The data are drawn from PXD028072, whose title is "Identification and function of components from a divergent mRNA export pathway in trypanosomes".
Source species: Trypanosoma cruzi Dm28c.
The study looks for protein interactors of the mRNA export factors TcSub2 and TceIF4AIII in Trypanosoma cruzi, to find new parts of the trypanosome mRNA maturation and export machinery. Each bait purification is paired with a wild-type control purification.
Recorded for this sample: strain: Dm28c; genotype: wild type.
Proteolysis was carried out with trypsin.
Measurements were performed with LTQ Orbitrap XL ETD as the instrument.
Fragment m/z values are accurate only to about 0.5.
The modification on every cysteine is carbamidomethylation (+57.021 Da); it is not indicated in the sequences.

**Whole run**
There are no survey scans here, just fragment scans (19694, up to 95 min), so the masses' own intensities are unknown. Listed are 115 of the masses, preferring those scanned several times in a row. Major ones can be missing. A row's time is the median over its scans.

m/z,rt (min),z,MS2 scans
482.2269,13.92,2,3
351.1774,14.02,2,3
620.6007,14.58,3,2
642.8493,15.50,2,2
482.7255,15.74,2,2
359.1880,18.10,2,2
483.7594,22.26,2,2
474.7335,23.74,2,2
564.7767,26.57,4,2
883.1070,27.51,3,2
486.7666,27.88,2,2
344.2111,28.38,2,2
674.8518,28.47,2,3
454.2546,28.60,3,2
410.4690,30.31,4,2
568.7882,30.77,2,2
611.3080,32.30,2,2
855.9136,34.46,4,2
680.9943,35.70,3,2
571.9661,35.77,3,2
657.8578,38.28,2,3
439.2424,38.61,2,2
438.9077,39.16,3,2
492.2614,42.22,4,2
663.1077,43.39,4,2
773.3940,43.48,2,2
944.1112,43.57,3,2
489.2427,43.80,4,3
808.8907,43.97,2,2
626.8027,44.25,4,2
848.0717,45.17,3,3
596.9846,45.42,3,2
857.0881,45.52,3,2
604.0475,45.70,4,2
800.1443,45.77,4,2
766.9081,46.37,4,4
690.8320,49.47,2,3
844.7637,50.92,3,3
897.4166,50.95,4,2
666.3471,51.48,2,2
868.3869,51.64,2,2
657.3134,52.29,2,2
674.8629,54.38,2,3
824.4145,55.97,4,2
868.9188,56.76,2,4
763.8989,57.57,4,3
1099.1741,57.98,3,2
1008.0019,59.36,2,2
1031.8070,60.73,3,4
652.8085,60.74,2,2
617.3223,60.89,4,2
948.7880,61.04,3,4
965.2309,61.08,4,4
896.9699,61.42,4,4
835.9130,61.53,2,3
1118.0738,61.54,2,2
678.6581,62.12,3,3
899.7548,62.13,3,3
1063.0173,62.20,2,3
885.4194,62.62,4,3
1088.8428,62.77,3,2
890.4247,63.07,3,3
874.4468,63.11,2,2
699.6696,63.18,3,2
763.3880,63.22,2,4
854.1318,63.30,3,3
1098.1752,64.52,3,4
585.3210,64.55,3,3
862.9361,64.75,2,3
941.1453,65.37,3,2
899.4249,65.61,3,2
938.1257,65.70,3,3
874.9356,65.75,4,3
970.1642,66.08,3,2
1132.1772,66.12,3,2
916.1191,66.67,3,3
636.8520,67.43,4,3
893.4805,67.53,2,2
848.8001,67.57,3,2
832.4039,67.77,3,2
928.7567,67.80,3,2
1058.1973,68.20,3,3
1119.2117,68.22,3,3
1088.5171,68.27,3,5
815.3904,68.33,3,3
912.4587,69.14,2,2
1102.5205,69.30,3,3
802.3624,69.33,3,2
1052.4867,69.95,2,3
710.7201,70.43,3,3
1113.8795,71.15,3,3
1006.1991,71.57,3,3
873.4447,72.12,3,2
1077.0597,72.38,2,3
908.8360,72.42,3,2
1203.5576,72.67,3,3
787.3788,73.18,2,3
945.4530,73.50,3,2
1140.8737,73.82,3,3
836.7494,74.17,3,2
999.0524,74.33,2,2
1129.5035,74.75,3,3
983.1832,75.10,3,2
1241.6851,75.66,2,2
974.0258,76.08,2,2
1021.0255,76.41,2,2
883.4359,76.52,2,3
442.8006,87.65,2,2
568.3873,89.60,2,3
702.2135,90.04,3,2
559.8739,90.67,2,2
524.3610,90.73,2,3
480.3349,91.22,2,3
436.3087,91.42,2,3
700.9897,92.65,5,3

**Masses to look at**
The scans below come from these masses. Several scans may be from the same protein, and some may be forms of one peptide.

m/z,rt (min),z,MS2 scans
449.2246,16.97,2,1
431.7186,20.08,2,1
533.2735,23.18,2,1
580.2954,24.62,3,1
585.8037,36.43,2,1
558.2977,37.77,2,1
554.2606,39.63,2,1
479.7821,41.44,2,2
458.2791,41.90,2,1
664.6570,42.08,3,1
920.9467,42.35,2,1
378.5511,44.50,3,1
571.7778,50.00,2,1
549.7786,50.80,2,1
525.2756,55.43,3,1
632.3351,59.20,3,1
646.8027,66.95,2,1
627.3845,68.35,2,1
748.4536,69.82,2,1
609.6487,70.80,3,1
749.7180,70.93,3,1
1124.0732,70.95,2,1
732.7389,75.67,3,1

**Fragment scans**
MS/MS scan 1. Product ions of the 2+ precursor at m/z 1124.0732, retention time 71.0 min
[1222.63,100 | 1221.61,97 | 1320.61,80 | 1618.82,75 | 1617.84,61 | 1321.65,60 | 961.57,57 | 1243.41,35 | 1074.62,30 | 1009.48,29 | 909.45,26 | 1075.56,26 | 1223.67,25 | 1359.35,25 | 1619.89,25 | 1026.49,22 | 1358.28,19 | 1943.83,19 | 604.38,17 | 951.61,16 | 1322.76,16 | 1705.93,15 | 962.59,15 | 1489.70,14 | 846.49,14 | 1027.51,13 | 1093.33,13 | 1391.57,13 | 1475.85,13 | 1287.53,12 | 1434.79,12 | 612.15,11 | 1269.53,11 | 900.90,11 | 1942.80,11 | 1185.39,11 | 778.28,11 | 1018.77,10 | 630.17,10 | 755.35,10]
Explained peaks:
1221.61 y11
1320.61 y12
1618.82 y15 M+1
1617.84 y15
1321.65 y12 M+1
961.57 y9
1074.62 y10
1009.48 b10-NH3
909.45 b9-H2O
1026.49 b10
604.38 y6
962.59 y9 M+1
846.49 y8
1027.51 b10 M+1
612.15 b6-H2O
630.17 b6
ID: VAEENSPSIVFIDEIDAIGTK (prob. 0.90)
Protein: 26S proteasome regulatory subunit 4 homolog (TCDM_12527, V5AV12)

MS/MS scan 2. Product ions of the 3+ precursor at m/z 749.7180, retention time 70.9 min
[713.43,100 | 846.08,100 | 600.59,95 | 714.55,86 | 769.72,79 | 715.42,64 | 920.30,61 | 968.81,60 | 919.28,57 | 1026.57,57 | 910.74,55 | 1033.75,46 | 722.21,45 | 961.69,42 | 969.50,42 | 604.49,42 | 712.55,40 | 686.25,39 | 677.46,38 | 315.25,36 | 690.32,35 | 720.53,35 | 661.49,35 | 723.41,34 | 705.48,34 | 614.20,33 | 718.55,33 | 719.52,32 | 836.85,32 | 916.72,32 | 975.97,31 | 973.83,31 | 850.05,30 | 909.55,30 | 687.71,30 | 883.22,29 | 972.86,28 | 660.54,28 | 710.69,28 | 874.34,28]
The same neutral mass as scan 1, at another charge and at about the same time. Recurring here: scan 1's b10, y6 and y9.
Explained peaks:
1026.57 b10
961.69 y9
604.49 y6
909.55 b9-H2O
ID: VAEENSPSIVFIDEIDAIGTK (prob. 0.90)
Protein: 26S proteasome regulatory subunit 4 homolog (TCDM_12527, V5AV12)

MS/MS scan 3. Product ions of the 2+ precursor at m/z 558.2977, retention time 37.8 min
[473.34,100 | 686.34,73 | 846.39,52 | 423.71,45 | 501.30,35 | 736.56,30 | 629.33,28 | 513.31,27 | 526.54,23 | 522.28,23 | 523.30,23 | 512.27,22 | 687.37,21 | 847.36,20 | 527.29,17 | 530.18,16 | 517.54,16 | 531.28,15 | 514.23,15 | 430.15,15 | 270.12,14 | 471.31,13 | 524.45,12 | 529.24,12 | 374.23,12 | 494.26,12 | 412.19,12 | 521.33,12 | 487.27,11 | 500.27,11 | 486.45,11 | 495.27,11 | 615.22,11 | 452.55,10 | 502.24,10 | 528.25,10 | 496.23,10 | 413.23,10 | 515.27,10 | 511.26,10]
Explained peaks:
473.34 y10²⁺
686.34 y8
846.39 y9
423.71 y9²⁺
501.30 y5
629.33 y7
687.37 y8 M+1
847.36 y9 M+1
430.15 b4
270.12 b3
412.19 b4-H2O
487.27 b5
615.22 b7
502.24 y5 M+1
ID: GIVCGGAPLGSK (prob. 0.99)
Protein: Fatty acyl CoA synthetase 2 (TCDM_06202, V5BH13)

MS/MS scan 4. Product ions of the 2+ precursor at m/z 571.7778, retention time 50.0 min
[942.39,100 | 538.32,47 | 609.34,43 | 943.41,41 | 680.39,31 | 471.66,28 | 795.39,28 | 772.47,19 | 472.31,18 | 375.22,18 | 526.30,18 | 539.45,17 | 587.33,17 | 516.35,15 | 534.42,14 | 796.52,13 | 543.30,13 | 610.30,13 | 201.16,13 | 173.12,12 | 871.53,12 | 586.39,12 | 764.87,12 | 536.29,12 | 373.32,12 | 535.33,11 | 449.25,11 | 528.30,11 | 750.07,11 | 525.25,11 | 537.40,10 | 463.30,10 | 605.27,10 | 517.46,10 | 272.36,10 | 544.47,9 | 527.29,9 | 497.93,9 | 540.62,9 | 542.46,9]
Explained peaks:
942.39 y8
538.32 y4
609.34 y5
943.41 y8 M+1
680.39 y6
471.66 y8²⁺
795.39 y7
375.22 y3
539.45 y4 M+1
587.33 b6-H2O
516.35 b5-H2O
534.42 b5
796.52 y7 M+1
610.30 y5 M+1
201.16 b2
173.12 a2
528.30 y9²⁺
463.30 b4
605.27 b6
ID: SIFDAAYAER (prob. 0.99)
Protein: Fatty acyl CoA synthetase 2 (TCDM_06202, V5BH13)

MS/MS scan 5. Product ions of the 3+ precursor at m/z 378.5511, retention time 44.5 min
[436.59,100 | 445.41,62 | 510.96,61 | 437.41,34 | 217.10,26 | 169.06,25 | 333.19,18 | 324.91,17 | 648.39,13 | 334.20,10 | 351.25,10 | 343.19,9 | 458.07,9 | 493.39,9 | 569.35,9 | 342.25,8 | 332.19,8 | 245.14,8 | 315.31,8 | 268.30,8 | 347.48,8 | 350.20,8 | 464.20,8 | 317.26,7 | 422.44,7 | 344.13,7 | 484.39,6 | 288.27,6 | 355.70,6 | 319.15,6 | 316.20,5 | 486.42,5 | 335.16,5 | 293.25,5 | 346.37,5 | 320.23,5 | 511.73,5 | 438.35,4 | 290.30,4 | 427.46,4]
Explained peaks:
445.41 y7²⁺
510.96 y8²⁺
217.10 a2 or y5³⁺
324.91 y5²⁺
648.39 y5
245.14 b2
422.44 y3
486.42 b4
ID: LMQLPEFKK (prob. 0.95)
Protein: High mobility group protein (TCDM_04259, V5B1M8)

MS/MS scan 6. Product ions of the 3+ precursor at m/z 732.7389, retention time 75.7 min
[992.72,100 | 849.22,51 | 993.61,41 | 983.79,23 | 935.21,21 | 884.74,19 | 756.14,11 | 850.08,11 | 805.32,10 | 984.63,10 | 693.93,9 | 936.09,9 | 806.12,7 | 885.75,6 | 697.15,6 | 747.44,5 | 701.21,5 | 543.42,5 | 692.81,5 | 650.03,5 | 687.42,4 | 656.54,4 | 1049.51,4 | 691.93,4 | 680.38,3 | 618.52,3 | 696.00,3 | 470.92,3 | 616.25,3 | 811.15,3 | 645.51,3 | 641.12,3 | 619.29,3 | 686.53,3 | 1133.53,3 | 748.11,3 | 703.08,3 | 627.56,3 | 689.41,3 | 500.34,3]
Explained peaks:
992.72 y18²⁺
849.22 y15²⁺
983.79 y18-H2O²⁺
935.21 y17²⁺
884.74 y16²⁺
756.14 y13²⁺
805.32 y14²⁺
543.42 y5
691.93 y12²⁺
680.38 y6
470.92 y8²⁺
686.53 b7
627.56 y11²⁺
500.34 b5
ID: VIDTASVQEVLTFLHTVAPR (prob. 0.99)
Protein: Uncharacterized protein (TCDM_00103, V5BCU0)

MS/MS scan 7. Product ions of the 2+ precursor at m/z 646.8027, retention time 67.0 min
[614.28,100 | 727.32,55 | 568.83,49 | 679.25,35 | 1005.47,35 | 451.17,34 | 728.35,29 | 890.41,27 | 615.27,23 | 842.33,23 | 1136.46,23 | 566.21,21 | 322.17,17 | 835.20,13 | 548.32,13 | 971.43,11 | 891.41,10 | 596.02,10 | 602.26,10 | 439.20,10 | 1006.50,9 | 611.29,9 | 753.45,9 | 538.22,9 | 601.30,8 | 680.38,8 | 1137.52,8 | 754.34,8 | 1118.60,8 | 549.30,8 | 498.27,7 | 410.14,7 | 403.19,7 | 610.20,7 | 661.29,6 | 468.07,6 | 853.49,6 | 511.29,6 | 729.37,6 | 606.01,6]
Explained peaks:
614.28 y4
727.32 y5
568.83 y8²⁺
679.25 b6
1005.47 y7
451.17 y3
728.35 y5 M+1
890.41 y6
615.27 y4 M+1
842.33 b7
1136.46 y8
566.21 b5
322.17 y2
971.43 b8
891.41 y6 M+1
1006.50 y7 M+1
538.22 a5
680.38 b6 M+1
1137.52 y8 M+1
403.19 b4
661.29 b6-H2O
ID: GVMDYLYEFR (prob. 0.99)
Protein: Uncharacterized protein (TCDM_00103, V5BCU0)

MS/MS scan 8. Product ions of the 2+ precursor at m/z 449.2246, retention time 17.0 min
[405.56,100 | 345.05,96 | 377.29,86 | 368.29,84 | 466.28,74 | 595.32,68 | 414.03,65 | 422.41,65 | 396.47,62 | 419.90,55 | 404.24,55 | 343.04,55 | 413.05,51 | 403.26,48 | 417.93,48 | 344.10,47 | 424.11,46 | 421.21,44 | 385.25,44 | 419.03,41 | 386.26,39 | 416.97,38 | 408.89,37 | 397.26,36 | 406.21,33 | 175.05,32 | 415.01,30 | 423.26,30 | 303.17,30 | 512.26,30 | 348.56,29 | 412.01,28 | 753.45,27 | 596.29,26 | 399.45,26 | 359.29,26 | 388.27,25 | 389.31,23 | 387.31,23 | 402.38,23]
Explained peaks:
377.29 y6²⁺
466.28 y3
595.32 y4
175.05 y1
303.17 y2 or b4
348.56 y5²⁺
753.45 y6
596.29 y4 M+1
ID: SGGTEYKR (prob. 0.99)
Protein: High mobility group protein (TCDM_04259, V5B1M8)

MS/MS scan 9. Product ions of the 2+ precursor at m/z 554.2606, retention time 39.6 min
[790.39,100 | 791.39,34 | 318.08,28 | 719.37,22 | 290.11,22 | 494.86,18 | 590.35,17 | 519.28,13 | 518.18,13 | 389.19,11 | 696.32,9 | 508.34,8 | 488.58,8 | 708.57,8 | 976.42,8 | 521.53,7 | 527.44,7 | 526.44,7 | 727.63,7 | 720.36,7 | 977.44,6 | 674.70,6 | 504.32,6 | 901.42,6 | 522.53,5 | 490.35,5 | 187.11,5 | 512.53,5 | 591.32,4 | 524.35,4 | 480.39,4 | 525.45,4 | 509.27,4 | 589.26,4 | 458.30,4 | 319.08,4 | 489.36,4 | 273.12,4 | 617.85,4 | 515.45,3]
Explained peaks:
790.39 y8
318.08 b2
719.37 y7
290.11 a2
590.35 y6
519.28 y5
518.18 b4
389.19 b3
976.42 y9
720.36 y7 M+1
490.35 a4
591.32 y6 M+1
589.26 b5
ID: MWAEASDAVK (prob. 0.99)
Protein: High mobility group protein (TCDM_04259, V5B1M8)

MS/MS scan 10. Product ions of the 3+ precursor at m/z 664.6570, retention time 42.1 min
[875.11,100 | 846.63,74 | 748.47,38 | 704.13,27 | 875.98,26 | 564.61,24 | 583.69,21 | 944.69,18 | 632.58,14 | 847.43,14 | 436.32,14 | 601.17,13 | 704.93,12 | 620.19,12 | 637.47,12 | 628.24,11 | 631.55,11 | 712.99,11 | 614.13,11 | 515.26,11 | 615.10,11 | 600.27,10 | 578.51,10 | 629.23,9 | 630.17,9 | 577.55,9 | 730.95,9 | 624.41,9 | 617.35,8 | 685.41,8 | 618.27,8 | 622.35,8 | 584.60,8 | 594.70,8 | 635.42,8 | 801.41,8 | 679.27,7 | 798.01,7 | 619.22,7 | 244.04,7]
Explained peaks:
875.11 y16²⁺
846.63 y15²⁺
748.47 y13²⁺
583.69 y16³⁺
628.24 y5
712.99 y12²⁺
515.26 y4
600.27 y10²⁺
685.41 y6
594.70 b11-H2O²⁺
679.27 b7-NH3
798.01 y14²⁺
244.04 b2
ID: NEGPVAQPEFHTGLPENR (prob. 0.99)
Protein: RRM domain-containing protein (TCDM_06646, V5BKV0)

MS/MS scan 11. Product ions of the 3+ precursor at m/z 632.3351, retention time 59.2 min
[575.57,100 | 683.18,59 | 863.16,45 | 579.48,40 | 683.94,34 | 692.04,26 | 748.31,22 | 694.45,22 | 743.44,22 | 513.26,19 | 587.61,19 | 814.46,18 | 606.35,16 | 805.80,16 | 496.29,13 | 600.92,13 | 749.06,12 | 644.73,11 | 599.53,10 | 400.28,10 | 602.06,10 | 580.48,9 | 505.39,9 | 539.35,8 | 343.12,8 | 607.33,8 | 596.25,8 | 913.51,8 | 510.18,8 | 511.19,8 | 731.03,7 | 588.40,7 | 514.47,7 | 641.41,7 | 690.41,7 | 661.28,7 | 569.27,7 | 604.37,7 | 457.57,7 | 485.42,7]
Explained peaks:
575.57 y15³⁺
863.16 y15²⁺
579.48 y10²⁺
692.04 y12²⁺
748.31 y13²⁺
743.44 y6
513.26 b5
814.46 y7
606.35 y5
496.29 b5-NH3
400.28 b4
607.33 y5 M+1
913.51 y8
641.41 b6
457.57 y8²⁺
ID: GINDLQPPFVAHFGNLR (prob. 0.99)
Protein: RRM domain-containing protein (TCDM_06646, V5BKV0)

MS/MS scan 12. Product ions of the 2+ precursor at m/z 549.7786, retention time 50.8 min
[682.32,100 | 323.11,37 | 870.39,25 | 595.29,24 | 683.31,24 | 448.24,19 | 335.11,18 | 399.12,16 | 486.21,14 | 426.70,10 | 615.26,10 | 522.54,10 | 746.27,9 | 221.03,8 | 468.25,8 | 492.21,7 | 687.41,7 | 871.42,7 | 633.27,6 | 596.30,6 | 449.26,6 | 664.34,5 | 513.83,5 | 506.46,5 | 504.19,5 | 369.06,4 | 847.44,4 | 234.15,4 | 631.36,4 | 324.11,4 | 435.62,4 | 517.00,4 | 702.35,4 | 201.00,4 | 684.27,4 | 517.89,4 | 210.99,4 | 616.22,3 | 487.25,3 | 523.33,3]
Explained peaks:
682.32 y6
870.39 y8
595.29 y5
683.31 y6 M+1
448.24 y4
335.11 y3
399.12 b4-H2O
486.21 b5-H2O
426.70 y8-H2O²⁺
746.27 b7-H2O
871.42 y8 M+1
633.27 b6-H2O
596.30 y5 M+1
449.26 y4 M+1
664.34 y6-H2O
504.19 b5
847.44 b8-H2O
234.15 y2
201.00 a2
210.99 b2-H2O
487.25 b5-H2O M+1
ID: EVGMSFLTSK (prob. 0.99)
Protein: High mobility group protein (TCDM_04259, V5B1M8)

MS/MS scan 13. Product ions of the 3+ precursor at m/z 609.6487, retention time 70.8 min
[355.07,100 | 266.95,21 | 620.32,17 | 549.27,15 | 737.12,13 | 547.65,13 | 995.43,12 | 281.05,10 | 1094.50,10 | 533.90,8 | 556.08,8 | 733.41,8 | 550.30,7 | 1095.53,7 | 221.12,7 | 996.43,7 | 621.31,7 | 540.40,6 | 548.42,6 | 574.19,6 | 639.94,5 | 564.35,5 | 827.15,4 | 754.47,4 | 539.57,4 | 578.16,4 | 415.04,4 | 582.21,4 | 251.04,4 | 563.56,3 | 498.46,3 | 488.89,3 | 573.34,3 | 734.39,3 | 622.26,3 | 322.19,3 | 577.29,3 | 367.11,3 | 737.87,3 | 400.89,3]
Explained peaks:
355.07 b4
620.32 y5
549.27 y4
737.12 y13²⁺
547.65 b11²⁺
995.43 b10
1094.50 b11
733.41 y6
550.30 y4 M+1
1095.53 b11 M+1
996.43 b10 M+1
621.31 y5 M+1
639.94 b13²⁺
734.39 y6 M+1
322.19 y2
ID: SGPLPADVEEVIANIM(+15.99)R (prob. 0.90)
Protein: High mobility group protein (TCDM_04259, V5B1M8)

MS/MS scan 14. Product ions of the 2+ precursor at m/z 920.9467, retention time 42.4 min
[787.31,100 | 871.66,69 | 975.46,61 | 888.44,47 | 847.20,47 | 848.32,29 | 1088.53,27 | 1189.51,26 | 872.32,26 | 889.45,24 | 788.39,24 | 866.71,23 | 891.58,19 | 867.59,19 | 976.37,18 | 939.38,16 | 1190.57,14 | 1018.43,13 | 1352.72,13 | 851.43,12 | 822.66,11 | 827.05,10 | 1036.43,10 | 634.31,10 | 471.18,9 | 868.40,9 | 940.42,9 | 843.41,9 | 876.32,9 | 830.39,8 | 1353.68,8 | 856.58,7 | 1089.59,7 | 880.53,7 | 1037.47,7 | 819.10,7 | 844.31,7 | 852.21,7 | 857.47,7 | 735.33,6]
Explained peaks:
787.31 y7
975.46 y9
888.44 y8
1088.53 y10
1189.51 y11
889.45 y8 M+1
788.39 y7 M+1
976.37 y9 M+1
1190.57 y11 M+1
1352.72 y12
1036.43 b11-H2O
634.31 b7-H2O
471.18 b6-H2O
1353.68 y12 M+1
1089.59 y10 M+1
1037.47 b11-H2O M+1
735.33 b8-H2O
ID: TMAGGAYTLSTPNNSTVR (prob. 0.90)
Protein: Ribosomal protein L37 (TCDM_14191, V5BU68)

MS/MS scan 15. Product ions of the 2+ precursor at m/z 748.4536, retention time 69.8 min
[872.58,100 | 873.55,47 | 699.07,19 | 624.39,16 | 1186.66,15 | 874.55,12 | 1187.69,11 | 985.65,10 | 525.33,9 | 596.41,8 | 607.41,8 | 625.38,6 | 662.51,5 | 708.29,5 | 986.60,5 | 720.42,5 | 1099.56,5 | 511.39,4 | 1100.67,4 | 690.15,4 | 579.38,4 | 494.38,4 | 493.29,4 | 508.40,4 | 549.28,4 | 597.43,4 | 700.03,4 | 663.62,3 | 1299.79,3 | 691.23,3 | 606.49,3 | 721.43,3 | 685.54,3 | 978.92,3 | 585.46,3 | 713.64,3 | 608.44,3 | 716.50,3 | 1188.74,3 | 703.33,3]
Explained peaks:
872.58 y7
873.55 y7 M+1
699.07 y12²⁺
624.39 b6
1186.66 y10
1187.69 y10 M+1
985.65 y8
596.41 a6
607.41 b6-NH3
625.38 b6 M+1
662.51 y5
986.60 y8 M+1
1099.56 y9
511.39 b5
494.38 b5-NH3
549.28 y4
1299.79 y11
606.49 b6-H2O
608.44 b6-NH3 M+1
703.33 b7-H2O
ID: VPISNIPILQFVR (prob. 0.99)
Protein: Uncharacterized protein (TCDM_04873, V5DGF4)

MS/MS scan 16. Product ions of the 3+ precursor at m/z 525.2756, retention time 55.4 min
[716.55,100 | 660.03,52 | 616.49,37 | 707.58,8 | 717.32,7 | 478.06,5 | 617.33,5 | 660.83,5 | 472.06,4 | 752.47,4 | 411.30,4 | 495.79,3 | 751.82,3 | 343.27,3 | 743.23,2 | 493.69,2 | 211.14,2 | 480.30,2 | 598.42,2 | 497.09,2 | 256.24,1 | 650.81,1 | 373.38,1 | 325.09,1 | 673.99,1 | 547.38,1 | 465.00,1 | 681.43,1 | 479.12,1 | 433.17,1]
Explained peaks:
716.55 y12²⁺ or b7
660.03 y11²⁺
616.49 y10²⁺
707.58 y12-H2O²⁺
343.27 b4
ID: AALSPYILFGNDHR (prob. 0.90)
Protein: High mobility group protein (TCDM_04259, V5B1M8)

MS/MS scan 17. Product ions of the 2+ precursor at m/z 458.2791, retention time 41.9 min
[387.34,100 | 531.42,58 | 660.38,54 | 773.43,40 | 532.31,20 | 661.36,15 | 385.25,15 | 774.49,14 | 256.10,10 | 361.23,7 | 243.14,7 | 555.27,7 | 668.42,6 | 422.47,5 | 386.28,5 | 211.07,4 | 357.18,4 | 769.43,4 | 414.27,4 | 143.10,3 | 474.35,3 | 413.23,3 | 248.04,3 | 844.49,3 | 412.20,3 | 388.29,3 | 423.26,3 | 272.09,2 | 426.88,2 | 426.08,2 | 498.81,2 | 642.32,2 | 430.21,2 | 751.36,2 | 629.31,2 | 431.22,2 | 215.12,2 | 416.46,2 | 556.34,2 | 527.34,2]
Explained peaks:
387.34 y7²⁺
531.42 y5
660.38 y6
773.43 y7
532.31 y5 M+1
661.36 y6 M+1
385.25 b4
774.49 y7 M+1
256.10 b3
361.23 y3
555.27 b6
668.42 b7
386.28 b4 M+1
357.18 a4
769.43 b8
143.10 b2
474.35 y4
248.04 y2
844.49 y8
642.32 y6-H2O
751.36 b8-H2O
556.34 b6 M+1
ID: AAIEGIITK (prob. 0.99)
Protein: High mobility group protein (TCDM_04259, V5B1M8)

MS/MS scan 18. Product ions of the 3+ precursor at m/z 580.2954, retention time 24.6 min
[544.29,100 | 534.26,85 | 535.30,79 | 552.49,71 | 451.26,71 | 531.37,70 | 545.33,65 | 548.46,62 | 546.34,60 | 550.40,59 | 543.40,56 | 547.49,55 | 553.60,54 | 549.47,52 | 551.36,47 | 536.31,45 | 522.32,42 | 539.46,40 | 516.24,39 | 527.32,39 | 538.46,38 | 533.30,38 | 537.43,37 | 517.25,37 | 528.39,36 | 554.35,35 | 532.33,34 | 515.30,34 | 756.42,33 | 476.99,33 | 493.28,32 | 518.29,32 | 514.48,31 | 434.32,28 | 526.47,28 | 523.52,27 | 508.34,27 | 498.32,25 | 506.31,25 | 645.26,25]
Explained peaks:
476.99 y9²⁺
434.32 b14³⁺
645.26 b6
ID: HASHLVAAGPDATAHQR (prob. 0.90)
Protein: Mannosyl-oligosaccharide glucosidase (TCDM_10112, V5B3R5)

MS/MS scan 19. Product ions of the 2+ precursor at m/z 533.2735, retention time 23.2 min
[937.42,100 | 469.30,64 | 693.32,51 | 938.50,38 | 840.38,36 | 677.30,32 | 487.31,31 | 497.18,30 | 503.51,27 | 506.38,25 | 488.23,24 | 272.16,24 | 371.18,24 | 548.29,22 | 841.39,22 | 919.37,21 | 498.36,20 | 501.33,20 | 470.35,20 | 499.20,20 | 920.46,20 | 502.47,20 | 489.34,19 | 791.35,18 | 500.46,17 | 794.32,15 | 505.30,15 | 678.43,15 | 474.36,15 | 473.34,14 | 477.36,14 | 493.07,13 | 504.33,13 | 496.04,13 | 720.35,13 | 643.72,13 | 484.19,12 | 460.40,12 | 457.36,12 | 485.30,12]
Explained peaks:
937.42 y8
469.30 y8²⁺
938.50 y8 M+1
840.38 y7
677.30 y6
371.18 b3-H2O
548.29 y5
841.39 y7 M+1
919.37 b8
791.35 b7
678.43 y6 M+1
477.36 y4
720.35 b6
ID: KPYEAMAQK (prob. 0.99)
Protein: High mobility group protein (TCDM_04259, V5B1M8)

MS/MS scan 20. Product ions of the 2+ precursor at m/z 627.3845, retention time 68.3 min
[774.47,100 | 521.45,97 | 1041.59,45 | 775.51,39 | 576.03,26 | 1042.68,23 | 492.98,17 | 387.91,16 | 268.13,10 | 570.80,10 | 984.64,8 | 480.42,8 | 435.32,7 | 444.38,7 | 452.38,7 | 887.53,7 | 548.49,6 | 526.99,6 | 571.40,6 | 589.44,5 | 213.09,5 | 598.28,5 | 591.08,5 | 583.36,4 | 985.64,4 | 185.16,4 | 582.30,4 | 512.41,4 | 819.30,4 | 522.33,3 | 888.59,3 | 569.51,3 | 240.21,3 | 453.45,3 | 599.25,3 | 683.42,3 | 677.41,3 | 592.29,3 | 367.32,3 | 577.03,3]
Explained peaks:
774.47 y6
521.45 y9²⁺
1041.59 y9
775.51 y6 M+1
1042.68 y9 M+1
492.98 y8²⁺
387.91 y6²⁺
570.80 y10²⁺
984.64 y8
480.42 b5
435.32 y3
444.38 y7²⁺
452.38 a5
887.53 y7
548.49 y4
213.09 b2
985.64 y8 M+1
185.16 a2
888.59 y7 M+1
677.41 y5
367.32 b4
ID: LVGPLPELFLR (prob. 0.99)
Protein: Uncharacterized protein (TCDM_01210, V5BV66)

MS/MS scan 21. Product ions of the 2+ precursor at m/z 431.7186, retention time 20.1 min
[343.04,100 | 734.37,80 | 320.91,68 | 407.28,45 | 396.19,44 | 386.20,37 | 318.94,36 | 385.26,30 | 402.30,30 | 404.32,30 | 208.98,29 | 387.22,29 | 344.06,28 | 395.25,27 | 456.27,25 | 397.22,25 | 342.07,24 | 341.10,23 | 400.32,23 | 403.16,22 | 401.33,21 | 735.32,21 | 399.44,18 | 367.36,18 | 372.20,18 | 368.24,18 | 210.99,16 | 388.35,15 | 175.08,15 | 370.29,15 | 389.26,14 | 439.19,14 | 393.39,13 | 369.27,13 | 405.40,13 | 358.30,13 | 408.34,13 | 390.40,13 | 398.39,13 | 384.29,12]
Explained peaks:
734.37 y6
407.28 y3
456.27 b4
341.10 b3
735.32 y6 M+1
439.19 b4-NH3
408.34 y3 M+1
ID: KPDDYPK (prob. 0.95)
Protein: High mobility group protein (TCDM_04259, V5B1M8)

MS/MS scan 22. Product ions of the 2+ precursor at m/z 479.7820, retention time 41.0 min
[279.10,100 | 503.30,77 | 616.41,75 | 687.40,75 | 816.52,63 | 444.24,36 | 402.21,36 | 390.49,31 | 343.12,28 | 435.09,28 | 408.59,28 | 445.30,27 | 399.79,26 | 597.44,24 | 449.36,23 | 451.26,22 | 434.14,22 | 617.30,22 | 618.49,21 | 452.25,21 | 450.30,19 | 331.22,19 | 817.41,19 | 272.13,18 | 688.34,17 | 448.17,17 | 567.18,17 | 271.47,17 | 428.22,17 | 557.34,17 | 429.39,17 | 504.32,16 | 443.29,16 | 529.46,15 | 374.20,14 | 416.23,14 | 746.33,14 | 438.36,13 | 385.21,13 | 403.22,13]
Explained peaks:
503.30 y5
616.41 y6
687.40 y7
816.52 y8
444.24 y9²⁺
402.21 y4
343.12 b4
617.30 y6 M+1
331.22 y3
817.41 y8 M+1
272.13 b3
688.34 y7 M+1
428.22 a5
557.34 b6
504.32 y5 M+1
385.21 y4-NH3
403.22 y4 M+1
ID: AAEALTALAK (prob. 0.99)
Protein: Fatty acyl CoA synthetase 2 (TCDM_06202, V5BH13)

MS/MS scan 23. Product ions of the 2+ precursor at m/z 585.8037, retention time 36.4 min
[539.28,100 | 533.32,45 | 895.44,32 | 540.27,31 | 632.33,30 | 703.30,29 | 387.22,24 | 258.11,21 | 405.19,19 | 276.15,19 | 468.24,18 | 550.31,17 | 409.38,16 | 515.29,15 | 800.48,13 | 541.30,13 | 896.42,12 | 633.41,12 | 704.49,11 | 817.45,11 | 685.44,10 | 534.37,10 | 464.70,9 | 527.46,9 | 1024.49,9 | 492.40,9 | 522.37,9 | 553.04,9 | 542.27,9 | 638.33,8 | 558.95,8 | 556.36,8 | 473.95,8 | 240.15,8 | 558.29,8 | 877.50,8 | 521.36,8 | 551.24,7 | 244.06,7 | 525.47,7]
Explained peaks:
539.28 b5
533.32 y4
895.44 b8
540.27 b5 M+1
632.33 y5
703.30 y6
387.22 y3-H2O
258.11 y2-H2O
405.19 y3
276.15 y2
468.24 b4
409.38 y7²⁺
515.29 y4-H2O
800.48 y7-NH3
896.42 b8 M+1
633.41 y5 M+1
704.49 y6 M+1
817.45 y7
685.44 y6-H2O
534.37 y4 M+1
1024.49 b9
638.33 b6
473.95 y8²⁺
877.50 b8-H2O
ID: (-17.03)-QLENAVKEEK (prob. 0.99)
Protein: High mobility group protein (TCDM_04259, V5B1M8)

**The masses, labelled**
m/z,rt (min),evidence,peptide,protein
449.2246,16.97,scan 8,SGGTEYKR,High mobility group protein (V5B1M8)
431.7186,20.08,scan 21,KPDDYPK,High mobility group protein (V5B1M8)
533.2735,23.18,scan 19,KPYEAMAQK,High mobility group protein (V5B1M8)
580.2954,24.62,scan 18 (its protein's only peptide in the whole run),HASHLVAAGPDATAHQR,Mannosyl-oligosaccharide glucosidase (V5B3R5) (rests on one peptide)
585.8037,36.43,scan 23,(-17.03)-QLENAVKEEK,High mobility group protein (V5B1M8)
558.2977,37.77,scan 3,GIVCGGAPLGSK,Fatty acyl CoA synthetase 2 (V5BH13)
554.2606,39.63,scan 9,MWAEASDAVK,High mobility group protein (V5B1M8)
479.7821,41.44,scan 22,AAEALTALAK,Fatty acyl CoA synthetase 2 (V5BH13)
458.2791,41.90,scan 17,AAIEGIITK,High mobility group protein (V5B1M8)
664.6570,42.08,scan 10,NEGPVAQPEFHTGLPENR,RRM domain-containing protein (V5BKV0)
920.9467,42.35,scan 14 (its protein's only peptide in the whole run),TMAGGAYTLSTPNNSTVR,Ribosomal protein L37 (V5BU68) (rests on one peptide)
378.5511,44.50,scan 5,LMQLPEFKK,High mobility group protein (V5B1M8)
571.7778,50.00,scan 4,SIFDAAYAER,Fatty acyl CoA synthetase 2 (V5BH13)
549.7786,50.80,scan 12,EVGMSFLTSK,High mobility group protein (V5B1M8)
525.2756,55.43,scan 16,AALSPYILFGNDHR,High mobility group protein (V5B1M8)
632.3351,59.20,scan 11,GINDLQPPFVAHFGNLR,RRM domain-containing protein (V5BKV0)
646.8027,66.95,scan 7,GVMDYLYEFR,Uncharacterized protein (V5BCU0)
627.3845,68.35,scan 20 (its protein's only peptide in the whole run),LVGPLPELFLR,Uncharacterized protein (V5BV66) (rests on one peptide)
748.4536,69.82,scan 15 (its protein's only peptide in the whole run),VPISNIPILQFVR,Uncharacterized protein (V5DGF4) (rests on one peptide)
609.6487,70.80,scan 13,SGPLPADVEEVIANIM(+15.99)R,High mobility group protein (V5B1M8)
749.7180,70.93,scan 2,VAEENSPSIVFIDEIDAIGTK,26S proteasome regulatory subunit 4 homolog (V5AV12)
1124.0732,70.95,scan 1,VAEENSPSIVFIDEIDAIGTK,26S proteasome regulatory subunit 4 homolog (V5AV12)
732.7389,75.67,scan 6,VIDTASVQEVLTFLHTVAPR,Uncharacterized protein (V5BCU0)

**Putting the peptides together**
- Scans 3, 4 and 22: 3 peptides of Fatty acyl CoA synthetase 2 (TCDM_06202, V5BH13). These scans cover residues 390-399, 430-441 and 637-646 of its 699 residues.
- Scans 5, 8, 9, 12, 13, 16, 17, 19, 21 and 23: 10 peptides of High mobility group protein (TCDM_04259, V5B1M8). These scans cover residues 7-33, 52-79, 110-130, 152-161, 185-192 and 248-256 of its 270 residues.
- Scans 6 and 7: 2 peptides of Uncharacterized protein (TCDM_00103, V5BCU0). These scans cover residues 36-45 and 191-210 of its 357 residues.
- Scans 10 and 11: 2 peptides of RRM domain-containing protein (TCDM_06646, V5BKV0). These scans cover residues 80-96 and 253-270 of its 371 residues.